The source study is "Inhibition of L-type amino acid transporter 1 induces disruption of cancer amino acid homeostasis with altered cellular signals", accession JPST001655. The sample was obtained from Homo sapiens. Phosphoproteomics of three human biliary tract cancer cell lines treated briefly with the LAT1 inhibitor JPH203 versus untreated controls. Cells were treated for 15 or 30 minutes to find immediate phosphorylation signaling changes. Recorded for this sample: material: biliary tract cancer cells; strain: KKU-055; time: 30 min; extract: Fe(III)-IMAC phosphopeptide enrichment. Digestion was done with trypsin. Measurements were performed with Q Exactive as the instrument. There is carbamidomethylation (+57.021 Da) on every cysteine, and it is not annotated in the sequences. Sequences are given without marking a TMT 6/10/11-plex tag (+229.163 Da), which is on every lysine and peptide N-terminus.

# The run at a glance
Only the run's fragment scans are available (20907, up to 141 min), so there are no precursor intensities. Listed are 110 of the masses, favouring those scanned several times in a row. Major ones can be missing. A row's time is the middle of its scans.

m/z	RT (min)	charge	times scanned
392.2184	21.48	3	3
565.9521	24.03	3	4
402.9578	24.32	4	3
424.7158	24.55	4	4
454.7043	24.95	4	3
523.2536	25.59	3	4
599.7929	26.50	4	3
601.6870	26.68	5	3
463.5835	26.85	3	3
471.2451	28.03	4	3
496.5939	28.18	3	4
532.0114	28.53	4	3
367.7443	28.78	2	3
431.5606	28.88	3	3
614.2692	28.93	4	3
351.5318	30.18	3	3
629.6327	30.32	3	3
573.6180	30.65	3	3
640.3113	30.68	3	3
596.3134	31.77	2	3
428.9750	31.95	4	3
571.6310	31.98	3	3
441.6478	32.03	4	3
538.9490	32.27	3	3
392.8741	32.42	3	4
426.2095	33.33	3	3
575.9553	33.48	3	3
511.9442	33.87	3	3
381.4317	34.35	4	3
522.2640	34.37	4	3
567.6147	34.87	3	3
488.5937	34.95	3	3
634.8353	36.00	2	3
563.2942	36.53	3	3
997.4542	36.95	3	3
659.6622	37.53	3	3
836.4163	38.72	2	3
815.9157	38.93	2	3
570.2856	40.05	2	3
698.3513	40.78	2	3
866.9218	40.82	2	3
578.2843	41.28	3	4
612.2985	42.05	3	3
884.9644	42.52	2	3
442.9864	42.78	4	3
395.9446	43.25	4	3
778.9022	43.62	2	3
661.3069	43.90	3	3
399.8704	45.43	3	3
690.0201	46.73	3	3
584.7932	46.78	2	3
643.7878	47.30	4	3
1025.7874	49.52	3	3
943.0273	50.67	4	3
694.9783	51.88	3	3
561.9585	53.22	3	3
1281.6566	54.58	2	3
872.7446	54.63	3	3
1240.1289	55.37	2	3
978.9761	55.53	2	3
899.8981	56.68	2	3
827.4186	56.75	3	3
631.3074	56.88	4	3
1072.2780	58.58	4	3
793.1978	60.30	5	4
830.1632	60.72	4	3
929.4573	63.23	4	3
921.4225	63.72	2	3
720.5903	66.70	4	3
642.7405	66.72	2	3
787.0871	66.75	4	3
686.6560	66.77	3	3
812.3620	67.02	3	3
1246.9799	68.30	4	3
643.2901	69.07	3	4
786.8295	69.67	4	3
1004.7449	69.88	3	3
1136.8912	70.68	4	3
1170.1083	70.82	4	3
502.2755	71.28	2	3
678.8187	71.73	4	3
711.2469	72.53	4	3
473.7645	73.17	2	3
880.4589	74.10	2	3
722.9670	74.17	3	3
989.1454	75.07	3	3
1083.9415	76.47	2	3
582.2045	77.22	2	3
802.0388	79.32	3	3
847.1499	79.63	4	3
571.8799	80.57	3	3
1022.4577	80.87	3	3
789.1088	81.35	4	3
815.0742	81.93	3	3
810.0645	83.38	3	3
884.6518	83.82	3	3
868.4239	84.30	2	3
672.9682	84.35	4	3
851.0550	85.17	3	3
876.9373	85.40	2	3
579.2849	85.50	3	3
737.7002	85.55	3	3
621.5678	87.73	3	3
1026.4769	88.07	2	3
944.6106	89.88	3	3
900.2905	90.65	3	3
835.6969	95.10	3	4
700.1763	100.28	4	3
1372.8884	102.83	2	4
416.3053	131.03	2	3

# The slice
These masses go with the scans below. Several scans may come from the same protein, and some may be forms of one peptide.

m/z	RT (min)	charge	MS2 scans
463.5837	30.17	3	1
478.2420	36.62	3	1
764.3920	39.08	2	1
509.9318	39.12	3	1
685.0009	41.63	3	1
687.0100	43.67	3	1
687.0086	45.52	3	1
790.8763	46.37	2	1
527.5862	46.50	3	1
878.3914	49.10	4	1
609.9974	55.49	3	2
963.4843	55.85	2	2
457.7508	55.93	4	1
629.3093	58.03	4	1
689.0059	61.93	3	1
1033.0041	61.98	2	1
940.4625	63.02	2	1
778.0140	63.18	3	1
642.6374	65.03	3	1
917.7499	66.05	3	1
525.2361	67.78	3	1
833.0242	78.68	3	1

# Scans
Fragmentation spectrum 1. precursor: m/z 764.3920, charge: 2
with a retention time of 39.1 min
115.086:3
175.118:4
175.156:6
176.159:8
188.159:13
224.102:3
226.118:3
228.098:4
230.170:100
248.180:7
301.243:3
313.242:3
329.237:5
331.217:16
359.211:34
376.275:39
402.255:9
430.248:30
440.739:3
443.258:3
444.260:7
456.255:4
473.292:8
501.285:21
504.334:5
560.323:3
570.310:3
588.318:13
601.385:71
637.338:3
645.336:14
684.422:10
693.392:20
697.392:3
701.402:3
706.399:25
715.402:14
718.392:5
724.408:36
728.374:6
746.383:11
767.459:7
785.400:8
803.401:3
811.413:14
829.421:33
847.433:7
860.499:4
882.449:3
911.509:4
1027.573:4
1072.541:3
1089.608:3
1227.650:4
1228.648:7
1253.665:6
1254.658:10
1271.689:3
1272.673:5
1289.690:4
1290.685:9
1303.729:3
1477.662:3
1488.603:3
Fragment ions: 226.12: int PQ, 230.17: tag ion, 331.22: a(1), 359.21: b(1), 376.28: y(1), 402.26: a(2), 430.25: b(2), 473.29: a(3), 501.29: b(3), 504.33: y(2), 560.32: a(4), 570.31: b(4)-H2O, 588.32: b(4), 601.39: y(3), 645.34: b(5), 684.42: y(4)-H3PO4, 715.40: precursor-H3PO4++, 718.39: a(6), 728.37: b(6)-H2O, 746.38: b(6), 829.42: b(7)-H3PO4
Call: EAASGTT[Phospho]PQK [0.99]

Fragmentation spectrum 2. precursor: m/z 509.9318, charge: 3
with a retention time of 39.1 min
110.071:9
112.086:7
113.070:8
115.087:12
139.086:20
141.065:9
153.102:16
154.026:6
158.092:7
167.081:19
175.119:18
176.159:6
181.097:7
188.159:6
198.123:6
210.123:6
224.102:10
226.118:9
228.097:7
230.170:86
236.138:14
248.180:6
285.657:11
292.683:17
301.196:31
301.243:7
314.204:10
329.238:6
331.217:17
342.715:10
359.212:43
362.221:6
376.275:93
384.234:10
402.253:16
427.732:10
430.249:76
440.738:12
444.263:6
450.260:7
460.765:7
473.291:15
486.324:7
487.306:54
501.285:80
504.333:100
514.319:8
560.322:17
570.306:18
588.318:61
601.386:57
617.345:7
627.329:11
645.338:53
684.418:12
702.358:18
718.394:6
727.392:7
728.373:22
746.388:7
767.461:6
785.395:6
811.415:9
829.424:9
Same neutral mass as scan 1, at another charge and at about the same time. Recurring here: that scan's b(2), b(3), b(4), b(5), b(6), y(1), y(2) and y(3).
Fragment ions: 198.12: int PQ-CO, 226.12: int PQ, 230.17: tag ion, 292.68: y(3)-NH3++, 301.20: y(3)++, 331.22: a(1), 342.72: y(4)-H3PO4++, 359.21: b(1), 376.28: y(1), 402.25: a(2), 430.25: b(2), 473.29: a(3), 486.32: y(2)-H2O, 487.31: y(2)-NH3, 501.29: b(3), 504.33: y(2), 560.32: a(4), 570.31: b(4)-H2O, 588.32: b(4), 601.39: y(3), 617.35: a(5), 627.33: b(5)-H2O, 645.34: b(5), 684.42: y(4)-H3PO4, 718.39: a(6), 728.37: b(6)-H2O, 746.39: b(6), 829.42: b(7)-H3PO4
Call: EAASGTT[Phospho]PQK [0.99]

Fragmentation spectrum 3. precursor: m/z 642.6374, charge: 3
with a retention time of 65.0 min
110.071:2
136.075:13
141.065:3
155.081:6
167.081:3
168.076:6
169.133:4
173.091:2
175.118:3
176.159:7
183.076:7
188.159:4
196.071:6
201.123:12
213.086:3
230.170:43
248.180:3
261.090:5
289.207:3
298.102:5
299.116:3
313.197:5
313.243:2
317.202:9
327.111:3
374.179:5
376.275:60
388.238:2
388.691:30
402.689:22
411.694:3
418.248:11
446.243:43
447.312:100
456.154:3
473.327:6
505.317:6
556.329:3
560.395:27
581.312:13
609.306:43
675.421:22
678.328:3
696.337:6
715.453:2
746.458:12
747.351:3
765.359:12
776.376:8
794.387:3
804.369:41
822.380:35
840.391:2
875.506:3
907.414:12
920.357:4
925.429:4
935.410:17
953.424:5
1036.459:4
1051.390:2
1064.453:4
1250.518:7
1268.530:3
Fragment ions: 136.08: Y immonium, 230.17: tag ion, 261.09: int ME, 289.21: a(1), 317.20: b(1), 376.28: y(1), 418.25: a(2), 446.24: b(2), 447.31: y(2), 560.40: y(3), 581.31: a(3), 609.31: b(3), 675.42: y(4), 678.33: b(4)-H2O, 696.34: b(4), 746.46: y(5), 765.36: b(5)-H3PO4, 822.38: b(6)-H3PO4, 875.51: y(6), 920.36: b(6), 953.42: b(7)-H3PO4, 1051.39: b(7), 1268.53: b(10)-H3PO4
Call: SEYSS[Phospho]GMEADIAK [0.98]

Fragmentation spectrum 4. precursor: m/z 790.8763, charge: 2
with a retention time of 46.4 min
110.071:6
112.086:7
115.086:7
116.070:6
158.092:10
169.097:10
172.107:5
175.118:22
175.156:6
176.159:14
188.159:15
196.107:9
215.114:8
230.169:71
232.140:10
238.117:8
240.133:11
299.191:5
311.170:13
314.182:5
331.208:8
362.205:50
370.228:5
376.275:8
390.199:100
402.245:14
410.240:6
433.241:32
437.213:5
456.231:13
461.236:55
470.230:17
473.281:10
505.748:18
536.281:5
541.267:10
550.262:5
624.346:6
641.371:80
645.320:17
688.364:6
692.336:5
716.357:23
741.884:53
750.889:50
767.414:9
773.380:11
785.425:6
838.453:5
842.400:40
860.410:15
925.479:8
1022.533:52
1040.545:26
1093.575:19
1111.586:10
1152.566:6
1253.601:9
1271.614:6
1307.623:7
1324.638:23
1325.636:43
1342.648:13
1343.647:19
Fragment ions: 112.09: R-NH3 immonium, 158.09: y(1)-NH3, 169.10: int AP, 175.12: y(1), 215.11: y(2)-NH3, 230.17: tag ion, 232.14: y(2), 240.13: int PAA, 311.17: int PAAA, 314.18: y(3)-NH3, 331.21: y(3), 362.21: a(1), 390.20: b(1), 402.25: y(4), 410.24: int PAAAV, 433.24: a(2), 461.24: b(2), 473.28: y(5), 624.35: y(7)-NH3, 641.37: y(7), 645.32: b(4), 688.36: a(5), 716.36: b(5), 741.88: precursor-H3PO4++, 767.41: y(9)-H3PO4, 773.38: b(6), 838.45: y(10)-H3PO4, 842.40: b(7)-H3PO4, 925.48: y(11)-H3PO4, 1022.53: y(12)-H3PO4, 1093.58: y(13)-H3PO4, 1152.57: b(11)-H3PO4
Call: CAPSAGS[Phospho]PAAAVGR [0.99]

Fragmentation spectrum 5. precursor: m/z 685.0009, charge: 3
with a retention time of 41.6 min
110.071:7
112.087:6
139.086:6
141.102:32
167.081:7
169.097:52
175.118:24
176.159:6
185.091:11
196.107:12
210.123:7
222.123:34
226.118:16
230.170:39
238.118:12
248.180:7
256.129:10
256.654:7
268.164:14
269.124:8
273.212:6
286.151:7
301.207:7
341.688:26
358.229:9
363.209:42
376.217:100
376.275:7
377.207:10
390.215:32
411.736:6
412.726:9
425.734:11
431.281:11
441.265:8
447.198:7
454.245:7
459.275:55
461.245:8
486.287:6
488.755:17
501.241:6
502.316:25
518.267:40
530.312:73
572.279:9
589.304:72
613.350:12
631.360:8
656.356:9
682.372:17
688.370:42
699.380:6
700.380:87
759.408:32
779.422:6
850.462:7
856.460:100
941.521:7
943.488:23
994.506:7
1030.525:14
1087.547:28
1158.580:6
Fragment ions: 112.09: R-NH3 immonium, 141.10: int PA-CO, 167.08: int SP-H2O, 169.10: int PA, 175.12: y(1), 185.09: int SP, 222.12: y(4)-H2O++, 226.12: int PAG, 230.17: tag ion, 238.12: int SPA-H2O, 256.13: int SPA, 268.16: int PAV, 273.21: a(1), 286.15: y(2)-NH3, 301.21: b(1), 358.23: b(2), 431.28: a(3), 441.27: b(3)-H2O, 459.28: b(3), 461.25: y(4), 501.24: y(5)-NH3, 502.32: a(4), 518.27: y(5), 530.31: b(4), 572.28: y(6)-NH3, 589.30: y(6), 613.35: b(5)-H2O, 631.36: b(5), 688.37: y(7), 700.38: b(6)-H3PO4, 759.41: y(8), 856.46: y(9), 943.49: y(10), 1030.53: y(11), 1087.55: y(12), 1158.58: y(13)
Call: AGTATS[Phospho]PAGSSPAVAGGTQR [0.98]

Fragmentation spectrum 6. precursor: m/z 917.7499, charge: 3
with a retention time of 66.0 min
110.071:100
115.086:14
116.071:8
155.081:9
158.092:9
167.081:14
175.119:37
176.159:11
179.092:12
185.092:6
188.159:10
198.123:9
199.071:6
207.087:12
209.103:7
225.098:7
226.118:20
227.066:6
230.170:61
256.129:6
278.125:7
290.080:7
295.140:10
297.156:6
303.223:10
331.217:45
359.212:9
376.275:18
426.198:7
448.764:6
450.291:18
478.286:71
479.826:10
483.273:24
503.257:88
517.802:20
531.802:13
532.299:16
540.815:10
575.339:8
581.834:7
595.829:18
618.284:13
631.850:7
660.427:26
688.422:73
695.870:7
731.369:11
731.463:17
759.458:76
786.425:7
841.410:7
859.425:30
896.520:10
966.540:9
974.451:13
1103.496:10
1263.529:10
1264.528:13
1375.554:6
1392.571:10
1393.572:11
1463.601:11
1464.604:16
Fragment ions: 110.07: H immonium, 158.09: y(1)-NH3, 175.12: y(1), 198.12: int PQ-CO, 209.10: int AH, 226.12: int PQ, 230.17: tag ion, 290.08: int EC, 297.16: int PQA, 303.22: a(1), 331.22: b(1), 426.20: int PQAE, 448.76: b(6)++, 450.29: a(2), 478.29: b(2), 483.27: b(7)-H3PO4++, 503.26: y(4), 531.80: b(8)-H3PO4++, 532.30: b(8)-H3PO4++ isotope, 575.34: b(3), 595.83: b(9)-H3PO4++, 618.28: y(5), 660.43: a(4), 688.42: b(4), 695.87: b(11)-H3PO4++, 731.37: y(6), 731.46: a(5), 759.46: b(5), 841.41: y(7)-H2O, 859.43: y(7), 896.52: b(6), 974.45: y(8), 1103.50: y(9), 1263.53: y(10), 1264.53: y(10) isotope, 1375.55: y(11)-NH3, 1392.57: y(11), 1393.57: y(11) isotope, 1463.60: y(12), 1464.60: y(12) isotope
Call: TFPLAHS[Phospho]PQAECEDQLDAQER [0.99]

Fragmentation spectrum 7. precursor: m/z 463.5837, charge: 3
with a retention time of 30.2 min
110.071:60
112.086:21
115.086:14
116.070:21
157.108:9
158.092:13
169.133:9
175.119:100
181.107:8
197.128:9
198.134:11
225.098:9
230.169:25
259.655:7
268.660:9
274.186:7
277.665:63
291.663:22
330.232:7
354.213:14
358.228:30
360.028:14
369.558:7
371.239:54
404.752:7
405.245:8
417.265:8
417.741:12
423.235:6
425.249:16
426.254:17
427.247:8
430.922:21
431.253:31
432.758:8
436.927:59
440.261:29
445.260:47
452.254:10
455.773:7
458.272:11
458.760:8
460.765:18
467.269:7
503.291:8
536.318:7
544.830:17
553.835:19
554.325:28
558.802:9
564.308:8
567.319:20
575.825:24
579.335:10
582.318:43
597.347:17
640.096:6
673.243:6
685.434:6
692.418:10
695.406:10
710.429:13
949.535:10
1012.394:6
Fragment ions: 110.07: H immonium, 112.09: R-NH3 immonium, 157.11: y(1)-H2O, 158.09: y(1)-NH3, 169.13: int PV-CO, 175.12: y(1), 197.13: int PV, 225.10: int SH, 230.17: tag ion, 274.19: y(2), 291.66: b(3)++, 330.23: a(1), 354.21: y(3)-NH3, 358.23: b(1), 371.24: y(3), 417.27: a(2), 417.74: b(5)-NH3++, 426.25: b(5)++, 427.25: b(2)-H2O, 430.92: precursor-H3PO4+++, 431.25: precursor-H3PO4+++ isotope, 440.26: y(4)-H3PO4, 445.26: b(2), 460.77: b(6)-H3PO4++, 467.27: y(8)-H3PO4++, 554.33: a(3), 564.31: b(3)-H2O, 582.32: b(3), 695.41: b(4)
Call: QSHLRS[Phospho]PVR [0.99]

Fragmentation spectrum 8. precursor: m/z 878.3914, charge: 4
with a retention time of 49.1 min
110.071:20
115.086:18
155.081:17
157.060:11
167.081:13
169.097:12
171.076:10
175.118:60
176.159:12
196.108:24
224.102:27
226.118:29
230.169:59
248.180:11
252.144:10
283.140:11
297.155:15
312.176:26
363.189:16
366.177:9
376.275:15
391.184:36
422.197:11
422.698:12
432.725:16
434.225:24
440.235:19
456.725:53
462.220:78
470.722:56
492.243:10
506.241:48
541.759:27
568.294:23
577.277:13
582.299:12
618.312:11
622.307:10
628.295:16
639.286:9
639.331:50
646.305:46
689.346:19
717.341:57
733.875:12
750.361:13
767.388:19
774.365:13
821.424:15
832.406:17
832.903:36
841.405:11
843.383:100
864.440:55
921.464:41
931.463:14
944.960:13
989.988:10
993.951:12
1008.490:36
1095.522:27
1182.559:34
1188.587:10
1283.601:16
Fragment ions: 110.07: H immonium, 175.12: y(1), 226.12: int PGA, 230.17: tag ion, 283.14: int GPQ, 297.16: int PQA, 312.18: y(2), 432.73: y(7)++, 440.24: y(3), 568.29: y(4), 622.31: y(5)-NH3, 639.33: y(5), 750.36: y(6)-NH3, 767.39: y(6), 864.44: y(7), 921.46: y(8), 1008.49: y(9), 1095.52: y(10), 1182.56: y(11), 1283.60: y(12)
Call: CAPS[Phospho]AGS[Phospho]PAAAVGRESPGAAATSSSGPQAQQHR selected as M+2 [0.65]; CAPSAGS[Phospho]PAAAVGRES[Phospho]PGAAATSSSGPQAQQHR selected as M+2 [0.15]; CAPS[Phospho]AGSPAAAVGRES[Phospho]PGAAATSSSGPQAQQHR selected as M+2 [0.05]
The peaks do not settle the modification site.

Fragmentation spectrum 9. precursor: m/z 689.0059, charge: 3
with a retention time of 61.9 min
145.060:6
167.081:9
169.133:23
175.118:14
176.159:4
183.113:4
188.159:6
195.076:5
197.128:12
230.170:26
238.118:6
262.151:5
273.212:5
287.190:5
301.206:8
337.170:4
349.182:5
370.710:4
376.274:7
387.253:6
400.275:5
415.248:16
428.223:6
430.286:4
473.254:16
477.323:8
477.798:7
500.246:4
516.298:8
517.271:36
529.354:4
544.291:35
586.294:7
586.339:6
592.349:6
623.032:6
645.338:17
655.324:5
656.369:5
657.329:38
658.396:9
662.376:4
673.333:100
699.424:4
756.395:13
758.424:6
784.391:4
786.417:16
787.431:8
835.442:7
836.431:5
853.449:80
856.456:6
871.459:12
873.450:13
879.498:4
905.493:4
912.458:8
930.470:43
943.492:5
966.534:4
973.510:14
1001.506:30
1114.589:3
Fragment ions: 145.06: int SG, 169.13: int PV-CO, 175.12: y(1), 197.13: int PV, 230.17: tag ion, 262.15: y(2), 287.19: b(1), 349.18: y(3), 387.25: a(2), 415.25: b(2), 500.25: y(5)-NH3, 516.30: a(3), 517.27: y(5), 544.29: b(3), 586.29: y(6)-H3PO4, 645.34: a(4), 655.32: b(4)-H2O, 657.33: y(7)-H3PO4, 673.33: b(4), 756.40: y(8)-H3PO4, 758.42: a(5), 786.42: b(5), 853.45: y(9)-H3PO4, 873.45: b(6), 912.46: b(7)-H2O, 930.47: b(7), 966.53: y(10)-H3PO4, 973.51: a(8), 1001.51: b(8), 1114.59: b(9)
Call: GQEEISGALPVAS[Phospho]PASSR [0.90]

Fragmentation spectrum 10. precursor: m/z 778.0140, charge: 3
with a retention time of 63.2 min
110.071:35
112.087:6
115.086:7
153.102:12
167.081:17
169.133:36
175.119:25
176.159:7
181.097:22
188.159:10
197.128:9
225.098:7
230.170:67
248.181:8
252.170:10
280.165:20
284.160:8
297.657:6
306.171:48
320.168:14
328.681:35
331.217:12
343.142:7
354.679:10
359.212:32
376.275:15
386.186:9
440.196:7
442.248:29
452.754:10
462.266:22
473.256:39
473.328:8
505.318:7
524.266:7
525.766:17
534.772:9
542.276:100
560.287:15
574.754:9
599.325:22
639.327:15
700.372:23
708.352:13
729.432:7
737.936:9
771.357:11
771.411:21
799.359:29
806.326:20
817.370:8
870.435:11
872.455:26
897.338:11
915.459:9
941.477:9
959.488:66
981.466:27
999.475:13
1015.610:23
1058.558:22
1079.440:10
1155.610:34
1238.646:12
Fragment ions: 110.07: H immonium, 112.09: R-NH3 immonium, 169.13: int PV-CO, 175.12: y(1), 197.13: int PV, 225.10: int HS, 230.17: tag ion, 284.16: int PVS, 331.22: a(1), 359.21: b(1), 462.27: y(4), 473.26: b(2), 542.28: b(3)-H3PO4, 599.33: y(5), 639.33: b(4)-H3PO4, 700.37: y(6), 771.41: y(7), 799.36: b(5)-H3PO4, 872.46: y(8), 897.34: b(5), 941.48: y(9)-H2O, 959.49: y(9), 1058.56: y(10), 1155.61: y(11), 1238.65: y(12)-H3PO4
Call: ENS[Phospho]PCVT[Phospho]PVSTATHSLSR [0.99]

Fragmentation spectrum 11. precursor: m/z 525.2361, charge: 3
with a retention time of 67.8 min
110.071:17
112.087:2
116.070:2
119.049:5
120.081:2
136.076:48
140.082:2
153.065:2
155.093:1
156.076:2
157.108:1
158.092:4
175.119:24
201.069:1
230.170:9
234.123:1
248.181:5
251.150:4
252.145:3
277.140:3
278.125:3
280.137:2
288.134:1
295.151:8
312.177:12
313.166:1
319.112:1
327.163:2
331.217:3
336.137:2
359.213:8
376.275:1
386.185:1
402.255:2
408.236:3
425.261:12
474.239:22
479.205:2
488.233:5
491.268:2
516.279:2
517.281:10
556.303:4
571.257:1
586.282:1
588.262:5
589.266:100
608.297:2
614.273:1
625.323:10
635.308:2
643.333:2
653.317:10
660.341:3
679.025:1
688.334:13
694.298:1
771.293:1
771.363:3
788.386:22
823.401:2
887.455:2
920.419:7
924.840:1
Fragment ions: 110.07: H immonium, 112.09: R-NH3 immonium, 136.08: Y immonium, 157.11: y(1)-H2O, 158.09: y(1)-NH3, 175.12: y(1), 230.17: tag ion, 251.15: int LH, 295.15: y(2)-NH3, 312.18: y(2), 313.17: y(5)-H3PO4++, 331.22: a(1), 359.21: b(1), 408.24: y(3)-NH3, 425.26: y(3), 474.24: b(2), 556.30: y(4), 571.26: b(3)-H2O, 589.27: b(3), 625.32: y(5)-H3PO4, 660.34: a(4), 688.33: b(4), 788.39: y(6)-H3PO4, 887.46: y(7)-H3PO4, 920.42: b(6)-H3PO4
Call: EDDVYS[Phospho]MLHR [0.99]

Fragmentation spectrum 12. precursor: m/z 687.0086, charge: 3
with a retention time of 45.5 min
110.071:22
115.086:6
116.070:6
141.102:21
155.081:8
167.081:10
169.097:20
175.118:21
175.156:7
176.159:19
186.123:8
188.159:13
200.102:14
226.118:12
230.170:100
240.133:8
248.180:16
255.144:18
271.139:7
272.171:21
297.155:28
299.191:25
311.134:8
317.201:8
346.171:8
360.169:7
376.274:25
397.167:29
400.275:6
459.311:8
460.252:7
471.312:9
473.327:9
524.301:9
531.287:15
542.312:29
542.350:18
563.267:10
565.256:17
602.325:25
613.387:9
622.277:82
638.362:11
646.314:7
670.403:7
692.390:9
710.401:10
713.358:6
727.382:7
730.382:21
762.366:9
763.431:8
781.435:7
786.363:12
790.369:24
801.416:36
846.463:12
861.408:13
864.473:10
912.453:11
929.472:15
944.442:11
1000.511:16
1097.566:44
Fragment ions: 141.10: int PA-CO, 155.08: int GP, 169.10: int PA, 175.12: y(1), 200.10: int AQ, 226.12: int PAG, 230.17: tag ion, 240.13: int PAA, 255.14: y(2)-NH3, 271.14: int AQA, 272.17: y(2), 297.16: int PAQ, 397.17: b(1), 460.25: y(4), 524.30: b(4)-H3PO4, 531.29: y(5), 565.26: b(3), 602.33: y(6), 622.28: b(4), 692.39: b(6)-H3PO4, 713.36: y(7)-NH3, 730.38: y(7), 763.43: b(7)-H3PO4, 790.37: b(6), 801.42: y(8), 861.41: b(7), 864.47: b(8)-H3PO4, 912.45: y(9)-NH3, 929.47: y(9), 944.44: b(8)-H2O, 1000.51: y(10), 1097.57: y(11)
Call: S[Phospho]PAGPAATPAQAQAASTPR [0.99]

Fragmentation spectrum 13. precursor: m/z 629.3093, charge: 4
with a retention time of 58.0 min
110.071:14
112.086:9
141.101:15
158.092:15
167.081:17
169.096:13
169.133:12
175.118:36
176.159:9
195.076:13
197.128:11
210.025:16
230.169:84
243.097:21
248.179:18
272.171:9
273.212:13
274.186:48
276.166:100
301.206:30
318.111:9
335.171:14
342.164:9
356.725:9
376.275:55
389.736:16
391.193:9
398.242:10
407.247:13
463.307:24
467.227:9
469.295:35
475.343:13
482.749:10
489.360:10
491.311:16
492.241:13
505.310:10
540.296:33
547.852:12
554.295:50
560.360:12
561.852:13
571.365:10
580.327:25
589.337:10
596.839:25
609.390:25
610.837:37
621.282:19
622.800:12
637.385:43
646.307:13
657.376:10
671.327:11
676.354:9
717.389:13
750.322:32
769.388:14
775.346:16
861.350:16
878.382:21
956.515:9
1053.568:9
Fragment ions: 112.09: R-NH3 immonium, 158.09: y(1)-NH3, 175.12: y(1), 230.17: tag ion, 276.17: y(2), 318.11: int MEG, 356.73: b(4)-H3PO4++, 391.19: y(3), 407.25: b(5)-H3PO4++, 492.24: y(4), 505.31: b(7)-H3PO4++, 554.30: b(7)++, 561.85: b(8)-H3PO4++, 610.84: b(8)++, 621.28: y(5), 676.35: b(9)++, 750.32: y(6), 769.39: b(11)++, 861.35: y(7)-NH3, 878.38: y(7)
Call: RRTS[Phospho]TPVIMEGVQEETDTR [0.45]; RRTST[Phospho]PVIMEGVQEETDTR [0.35]; RRT[Phospho]STPVIMEGVQEETDTR [0.20]
The peaks do not settle the modification site.

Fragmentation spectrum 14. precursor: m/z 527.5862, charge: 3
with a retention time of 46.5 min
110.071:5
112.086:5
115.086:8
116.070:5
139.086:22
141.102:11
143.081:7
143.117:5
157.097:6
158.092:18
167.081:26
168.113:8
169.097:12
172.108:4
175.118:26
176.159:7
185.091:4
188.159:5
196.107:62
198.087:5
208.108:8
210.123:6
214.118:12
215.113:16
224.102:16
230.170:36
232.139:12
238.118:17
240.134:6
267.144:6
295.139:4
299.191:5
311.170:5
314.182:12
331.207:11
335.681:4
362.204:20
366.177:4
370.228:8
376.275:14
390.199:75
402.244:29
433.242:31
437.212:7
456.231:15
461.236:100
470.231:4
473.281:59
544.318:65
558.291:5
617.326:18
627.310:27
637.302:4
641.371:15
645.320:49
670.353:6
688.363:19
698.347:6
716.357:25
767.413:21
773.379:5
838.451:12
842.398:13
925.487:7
Same neutral mass as scan 4, at another charge and at about the same time. The peaks in common include that scan's b(5), b(6), y(1), y(2), y(3), y(4), y(5) and y(7).
Fragment ions: 112.09: R-NH3 immonium, 115.09: int AA-CO, 141.10: int AP-CO, 143.08: int AA, 157.10: int VG, 158.09: y(1)-NH3, 167.08: int PS-H2O, 169.10: int AP, 175.12: y(1), 185.09: int PS, 214.12: int AAA, 215.11: y(2)-NH3, 230.17: tag ion, 232.14: y(2), 240.13: int PAA, 311.17: int PAAA, 314.18: y(3)-NH3, 331.21: y(3), 362.20: a(1), 390.20: b(1), 402.24: y(4), 433.24: a(2), 461.24: b(2), 473.28: y(5), 544.32: y(6), 558.29: b(3), 617.33: a(4), 627.31: b(4)-H2O, 641.37: y(7), 645.32: b(4), 688.36: a(5), 698.35: b(5)-H2O, 716.36: b(5), 767.41: y(9)-H3PO4, 773.38: b(6), 838.45: y(10)-H3PO4, 842.40: b(7)-H3PO4, 925.49: y(11)-H3PO4
Call: CAPSAGS[Phospho]PAAAVGR [0.99]

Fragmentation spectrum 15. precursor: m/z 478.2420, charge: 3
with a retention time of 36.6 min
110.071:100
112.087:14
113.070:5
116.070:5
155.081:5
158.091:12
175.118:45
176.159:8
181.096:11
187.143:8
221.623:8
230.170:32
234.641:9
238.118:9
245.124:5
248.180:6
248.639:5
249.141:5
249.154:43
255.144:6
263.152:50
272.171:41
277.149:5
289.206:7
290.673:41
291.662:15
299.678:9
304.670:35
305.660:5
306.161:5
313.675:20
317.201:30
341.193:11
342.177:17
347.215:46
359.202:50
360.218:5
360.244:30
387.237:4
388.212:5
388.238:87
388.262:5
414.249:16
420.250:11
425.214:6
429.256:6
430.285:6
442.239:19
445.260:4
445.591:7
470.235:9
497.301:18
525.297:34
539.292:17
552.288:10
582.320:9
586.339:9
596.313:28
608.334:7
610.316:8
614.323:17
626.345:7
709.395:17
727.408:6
Fragment ions: 110.07: H immonium, 112.09: R-NH3 immonium, 155.08: int GP, 158.09: y(1)-NH3, 175.12: y(1), 221.62: y(4)-H3PO4++, 230.17: tag ion, 245.12: y(2)-NH3, 263.15: b(3)++, 289.21: a(1), 304.67: b(4)-H2O++, 313.68: b(4)++, 317.20: b(1), 341.19: y(3)-H2O, 342.18: y(3)-NH3, 359.20: y(3), 360.24: a(2), 388.24: b(2), 442.24: y(4)-H3PO4, 497.30: a(3), 525.30: b(3), 539.29: y(5)-H3PO4, 596.31: y(6)-H3PO4, 608.33: b(4)-H2O, 626.35: b(4), 709.40: y(7)-H3PO4
Call: SAHTLGPT[Phospho]PSR [0.99]

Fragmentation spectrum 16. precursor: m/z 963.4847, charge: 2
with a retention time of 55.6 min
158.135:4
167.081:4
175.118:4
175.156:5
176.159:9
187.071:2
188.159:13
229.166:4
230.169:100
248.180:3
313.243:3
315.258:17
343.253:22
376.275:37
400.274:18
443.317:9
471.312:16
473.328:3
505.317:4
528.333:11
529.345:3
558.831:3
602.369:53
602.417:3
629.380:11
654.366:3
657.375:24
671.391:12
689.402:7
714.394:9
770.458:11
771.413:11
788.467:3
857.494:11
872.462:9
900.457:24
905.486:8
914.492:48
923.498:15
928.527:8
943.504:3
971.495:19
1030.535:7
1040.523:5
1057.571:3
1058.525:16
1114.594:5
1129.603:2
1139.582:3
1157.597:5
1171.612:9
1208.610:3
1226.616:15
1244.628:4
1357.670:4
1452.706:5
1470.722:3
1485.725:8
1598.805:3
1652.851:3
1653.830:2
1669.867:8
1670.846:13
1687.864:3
Fragment ions: 187.07: int GE, 230.17: tag ion, 315.26: a(1), 343.25: b(1), 376.28: y(1), 400.27: b(2), 443.32: a(3), 471.31: b(3), 505.32: y(2), 528.33: b(4), 602.37: y(3), 629.38: a(5), 657.38: b(5), 671.39: y(4)-H3PO4, 714.39: b(6), 770.46: y(5)-H3PO4, 771.41: b(7), 857.49: y(6)-H3PO4, 872.46: a(8), 900.46: b(8), 914.49: precursor-H3PO4++, 928.53: y(7)-H3PO4, 943.50: a(9), 971.50: b(9), 1030.54: a(10), 1040.52: b(10)-H2O, 1057.57: y(8)-H3PO4, 1058.53: b(10), 1114.59: y(9)-H3PO4, 1129.60: a(11), 1139.58: b(11)-H2O, 1157.60: b(11), 1171.61: y(10)-H3PO4, 1226.62: b(12)-H3PO4, 1357.67: y(12)-H3PO4, 1452.71: b(14)-H3PO4, 1485.73: y(14)-H3PO4
Call: LGAGEGGEASVS[Phospho]PEK [0.98]

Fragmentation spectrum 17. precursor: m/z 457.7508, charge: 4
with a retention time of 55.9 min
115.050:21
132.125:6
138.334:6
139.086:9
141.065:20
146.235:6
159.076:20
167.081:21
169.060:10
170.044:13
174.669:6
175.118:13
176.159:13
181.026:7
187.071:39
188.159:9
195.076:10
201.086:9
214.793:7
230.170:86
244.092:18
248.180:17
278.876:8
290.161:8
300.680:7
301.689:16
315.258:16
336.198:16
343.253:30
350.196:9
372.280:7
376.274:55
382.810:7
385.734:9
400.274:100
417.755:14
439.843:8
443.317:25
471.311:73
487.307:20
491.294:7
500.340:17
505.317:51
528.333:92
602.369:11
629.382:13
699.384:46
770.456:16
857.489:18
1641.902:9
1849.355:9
Compared with scan 16, this peptide measures about 97.98 Da lighter. The peaks in common include scan 16's b(1), b(2), b(3), b(4), y(1), y(2) and y(3).
Fragment ions: 115.05: int GG, 139.09: int S[Dehydrated]P-CO, 141.07: int AS-H2O, 159.08: int AS, 167.08: int S[Dehydrated]P, 169.06: int GE-H2O, 187.07: int GE, 201.09: int EA, 230.17: tag ion, 244.09: int GEG, 301.69: y(3)++, 315.26: a(1), 336.20: y(4)++, 343.25: b(1), 372.28: a(2), 376.27: y(1), 385.73: y(5)++, 400.27: b(2), 443.32: a(3), 471.31: b(3), 487.31: y(2)-H2O, 500.34: a(4), 505.32: y(2), 528.33: b(4), 602.37: y(3), 770.46: y(5), 857.49: y(6)
Call: LGAGEGGEASVS[Dehydrated]PEK [0.90]

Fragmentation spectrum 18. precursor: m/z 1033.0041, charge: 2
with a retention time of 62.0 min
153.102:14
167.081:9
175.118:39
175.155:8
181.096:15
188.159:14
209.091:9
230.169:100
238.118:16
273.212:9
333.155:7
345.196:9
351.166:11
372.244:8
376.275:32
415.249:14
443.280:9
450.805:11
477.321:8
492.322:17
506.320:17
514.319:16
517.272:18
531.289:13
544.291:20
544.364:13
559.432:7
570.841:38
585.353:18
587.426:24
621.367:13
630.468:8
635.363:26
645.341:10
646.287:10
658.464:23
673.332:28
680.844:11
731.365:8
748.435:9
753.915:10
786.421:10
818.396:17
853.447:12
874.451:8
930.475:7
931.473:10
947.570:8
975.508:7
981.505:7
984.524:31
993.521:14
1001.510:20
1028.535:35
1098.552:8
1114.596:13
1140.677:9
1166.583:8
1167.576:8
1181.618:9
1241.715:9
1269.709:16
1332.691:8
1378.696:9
Same neutral mass as scan 9, in a different charge state and at about the same time. Shared peaks include that scan's b(3), b(4), b(5), b(7), b(8), b(9), y(1) and y(5).
Fragment ions: 175.12: y(1), 230.17: tag ion, 415.25: b(2), 517.27: y(5), 544.29: b(3), 645.34: a(4), 673.33: b(4), 786.42: b(5), 853.45: y(9)-H3PO4, 930.48: b(7), 1001.51: b(8), 1114.60: b(9), 1181.62: y(13)-H3PO4
Call: GQEEISGALPVAS[Phospho]PASSR [0.90]

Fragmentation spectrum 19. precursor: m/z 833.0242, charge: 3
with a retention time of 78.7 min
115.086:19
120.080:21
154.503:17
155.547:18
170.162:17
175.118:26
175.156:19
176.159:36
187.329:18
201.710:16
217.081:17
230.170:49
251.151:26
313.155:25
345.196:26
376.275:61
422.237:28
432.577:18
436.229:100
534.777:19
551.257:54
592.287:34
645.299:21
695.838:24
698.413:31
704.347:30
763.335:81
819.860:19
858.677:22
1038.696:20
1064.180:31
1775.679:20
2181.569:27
Fragment ions: 120.08: F immonium, 175.12: y(1), 230.17: tag ion, 251.15: b(2)++, 345.20: b(1), 436.23: y(4), 551.26: y(5), 763.34: y(7)
Call: DRCPLS[Phospho]SSS[Phospho]LEIPDDFGGR [0.15]; DRCPLS[Phospho]S[Phospho]SSLEIPDDFGGR [0.15]; DRCPLS[Phospho]SS[Phospho]SLEIPDDFGGR [0.15]; DRCPLSS[Phospho]S[Phospho]SLEIPDDFGGR [0.15]
The peaks do not settle the modification site.

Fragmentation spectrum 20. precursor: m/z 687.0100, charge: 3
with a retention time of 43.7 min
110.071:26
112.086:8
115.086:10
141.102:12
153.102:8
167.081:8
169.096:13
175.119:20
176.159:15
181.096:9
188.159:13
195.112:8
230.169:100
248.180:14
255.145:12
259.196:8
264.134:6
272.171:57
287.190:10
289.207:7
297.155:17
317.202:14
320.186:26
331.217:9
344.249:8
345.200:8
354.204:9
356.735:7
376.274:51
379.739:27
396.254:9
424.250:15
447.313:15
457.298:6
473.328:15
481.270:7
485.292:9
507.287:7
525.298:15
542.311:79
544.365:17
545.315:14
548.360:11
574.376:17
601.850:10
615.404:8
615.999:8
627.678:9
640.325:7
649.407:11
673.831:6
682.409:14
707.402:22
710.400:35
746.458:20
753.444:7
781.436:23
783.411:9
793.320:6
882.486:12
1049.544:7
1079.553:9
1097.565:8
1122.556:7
Fragment ions: 112.09: R-NH3 immonium, 175.12: y(1), 230.17: tag ion, 255.15: y(2)-NH3, 272.17: y(2), 289.21: a(1), 297.16: int PAQ, 317.20: b(1), 457.30: a(3), 485.29: b(3), 542.31: b(4), 682.41: a(6), 710.40: b(6), 753.44: a(7), 781.44: b(7), 783.41: y(8)-H3PO4, 793.32: y(7)-NH3, 882.49: b(8), 1079.55: y(11)-H3PO4
Call: SPAGPAATPAQAQAAST[Phospho]PR [0.85]; SPAGPAATPAQAQAAS[Phospho]TPR [0.15]
The peaks do not settle the modification site.

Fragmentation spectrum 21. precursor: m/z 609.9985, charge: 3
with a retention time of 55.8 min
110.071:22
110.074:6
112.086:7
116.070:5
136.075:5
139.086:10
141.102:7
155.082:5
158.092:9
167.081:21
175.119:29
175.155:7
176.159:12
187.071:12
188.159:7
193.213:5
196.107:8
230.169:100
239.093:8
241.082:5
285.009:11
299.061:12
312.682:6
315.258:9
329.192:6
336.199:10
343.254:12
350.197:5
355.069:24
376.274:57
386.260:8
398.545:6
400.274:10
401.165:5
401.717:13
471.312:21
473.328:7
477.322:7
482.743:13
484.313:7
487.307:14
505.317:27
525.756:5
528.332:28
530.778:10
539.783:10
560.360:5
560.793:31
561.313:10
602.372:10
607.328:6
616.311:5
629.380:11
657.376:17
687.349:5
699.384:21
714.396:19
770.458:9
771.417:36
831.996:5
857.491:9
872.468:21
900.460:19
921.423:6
The same neutral mass as scan 17, at another charge and at about the same time. Recurring here: that scan's b(3), b(4), y(1), y(2), y(3), y(4)++, y(5) and y(6).
Fragment ions: 230.17: tag ion, 315.26: a(1), 336.20: y(4)++, 343.25: b(1), 376.27: y(1), 400.27: b(2), 471.31: b(3), 487.31: y(2)-H2O, 505.32: y(2), 528.33: b(4), 602.37: y(3), 629.38: a(5), 657.38: b(5), 714.40: b(6), 770.46: y(5), 771.42: b(7), 857.49: y(6), 872.47: a(8), 900.46: b(8)
Call: LGAGEGGEASVS[Dehydrated]PEK [0.85]

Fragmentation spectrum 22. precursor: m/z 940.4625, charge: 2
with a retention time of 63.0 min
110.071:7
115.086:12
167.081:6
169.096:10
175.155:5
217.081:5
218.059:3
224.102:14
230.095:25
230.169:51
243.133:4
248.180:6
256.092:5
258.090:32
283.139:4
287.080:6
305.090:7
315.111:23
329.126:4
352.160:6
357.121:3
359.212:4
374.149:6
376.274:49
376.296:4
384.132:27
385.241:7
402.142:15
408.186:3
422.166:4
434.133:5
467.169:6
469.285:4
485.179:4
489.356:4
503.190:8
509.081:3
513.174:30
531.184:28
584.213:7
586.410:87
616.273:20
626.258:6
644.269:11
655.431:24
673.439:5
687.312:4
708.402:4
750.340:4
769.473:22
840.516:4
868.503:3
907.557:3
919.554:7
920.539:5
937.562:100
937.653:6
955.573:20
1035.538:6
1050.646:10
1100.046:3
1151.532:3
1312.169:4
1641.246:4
Fragment ions: nothing assigned
Call: none found

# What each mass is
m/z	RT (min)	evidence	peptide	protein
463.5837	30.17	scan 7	QSHLRS[Phospho]PVR	MIDEAS
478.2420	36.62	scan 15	SAHTLGPT[Phospho]PSR	TCOF1
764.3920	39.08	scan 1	EAASGTT[Phospho]PQK	TCOF1
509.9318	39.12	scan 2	EAASGTT[Phospho]PQK	TCOF1
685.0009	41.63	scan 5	AGTATS[Phospho]PAGSSPAVAGGTQR	TCOF1
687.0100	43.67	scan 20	SPAGPAATPAQAQAAST[Phospho]PR (site uncertain)	TCOF1
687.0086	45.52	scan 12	S[Phospho]PAGPAATPAQAQAASTPR	TCOF1
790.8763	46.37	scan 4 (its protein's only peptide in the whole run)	CAPSAGS[Phospho]PAAAVGR	MEPCE (rests on one peptide)
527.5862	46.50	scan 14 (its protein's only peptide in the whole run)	CAPSAGS[Phospho]PAAAVGR	MEPCE (rests on one peptide)
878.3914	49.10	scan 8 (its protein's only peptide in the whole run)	CAPS[Phospho]AGS[Phospho]PAAAVGRESPGAAATSSSGPQAQQHR selected as M+2 (site uncertain)	MEPCE (rests on one peptide)
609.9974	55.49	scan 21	LGAGEGGEASVS[Dehydrated]PEK	TCOF1
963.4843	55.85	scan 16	LGAGEGGEASVS[Phospho]PEK	TCOF1
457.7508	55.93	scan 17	LGAGEGGEASVS[Dehydrated]PEK	TCOF1
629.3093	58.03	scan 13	RRTS[Phospho]TPVIMEGVQEETDTR (site uncertain)	BOD1L1
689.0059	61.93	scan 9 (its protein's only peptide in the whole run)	GQEEISGALPVAS[Phospho]PASSR	MTRR (rests on one peptide)
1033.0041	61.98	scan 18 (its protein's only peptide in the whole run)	GQEEISGALPVAS[Phospho]PASSR	MTRR (rests on one peptide)
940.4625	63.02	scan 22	unknown	-
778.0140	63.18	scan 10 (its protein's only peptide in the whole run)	ENS[Phospho]PCVT[Phospho]PVSTATHSLSR	RBL2 (rests on one peptide)
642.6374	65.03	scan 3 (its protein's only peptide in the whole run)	SEYSS[Phospho]GMEADIAK	DDX31 (rests on one peptide)
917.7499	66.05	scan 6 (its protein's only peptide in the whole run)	TFPLAHS[Phospho]PQAECEDQLDAQER	KANSL1 (rests on one peptide)
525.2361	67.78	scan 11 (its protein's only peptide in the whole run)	EDDVYS[Phospho]MLHR	CTDSPL (rests on one peptide)
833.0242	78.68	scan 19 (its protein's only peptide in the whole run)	DRCPLS[Phospho]SSS[Phospho]LEIPDDFGGR (only a guess)	TTC14, if the peptide is right (rests on one peptide)

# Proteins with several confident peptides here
- Scans 1, 2, 5, 12, 15, 16, 17, 20 and 21: 5 peptides of Treacle protein (TCOF1, Q13428). These scans cover residues 669-688, 967-985, 1168-1178, 1264-1273 and 1367-1381 of its 1488 residues.
- Scans 4, 8 and 14: 2 peptides of 7SK snRNA methylphosphate capping enzyme (MEPCE, Q7L2J0). These scans cover residues 54-86 of its 689 residues.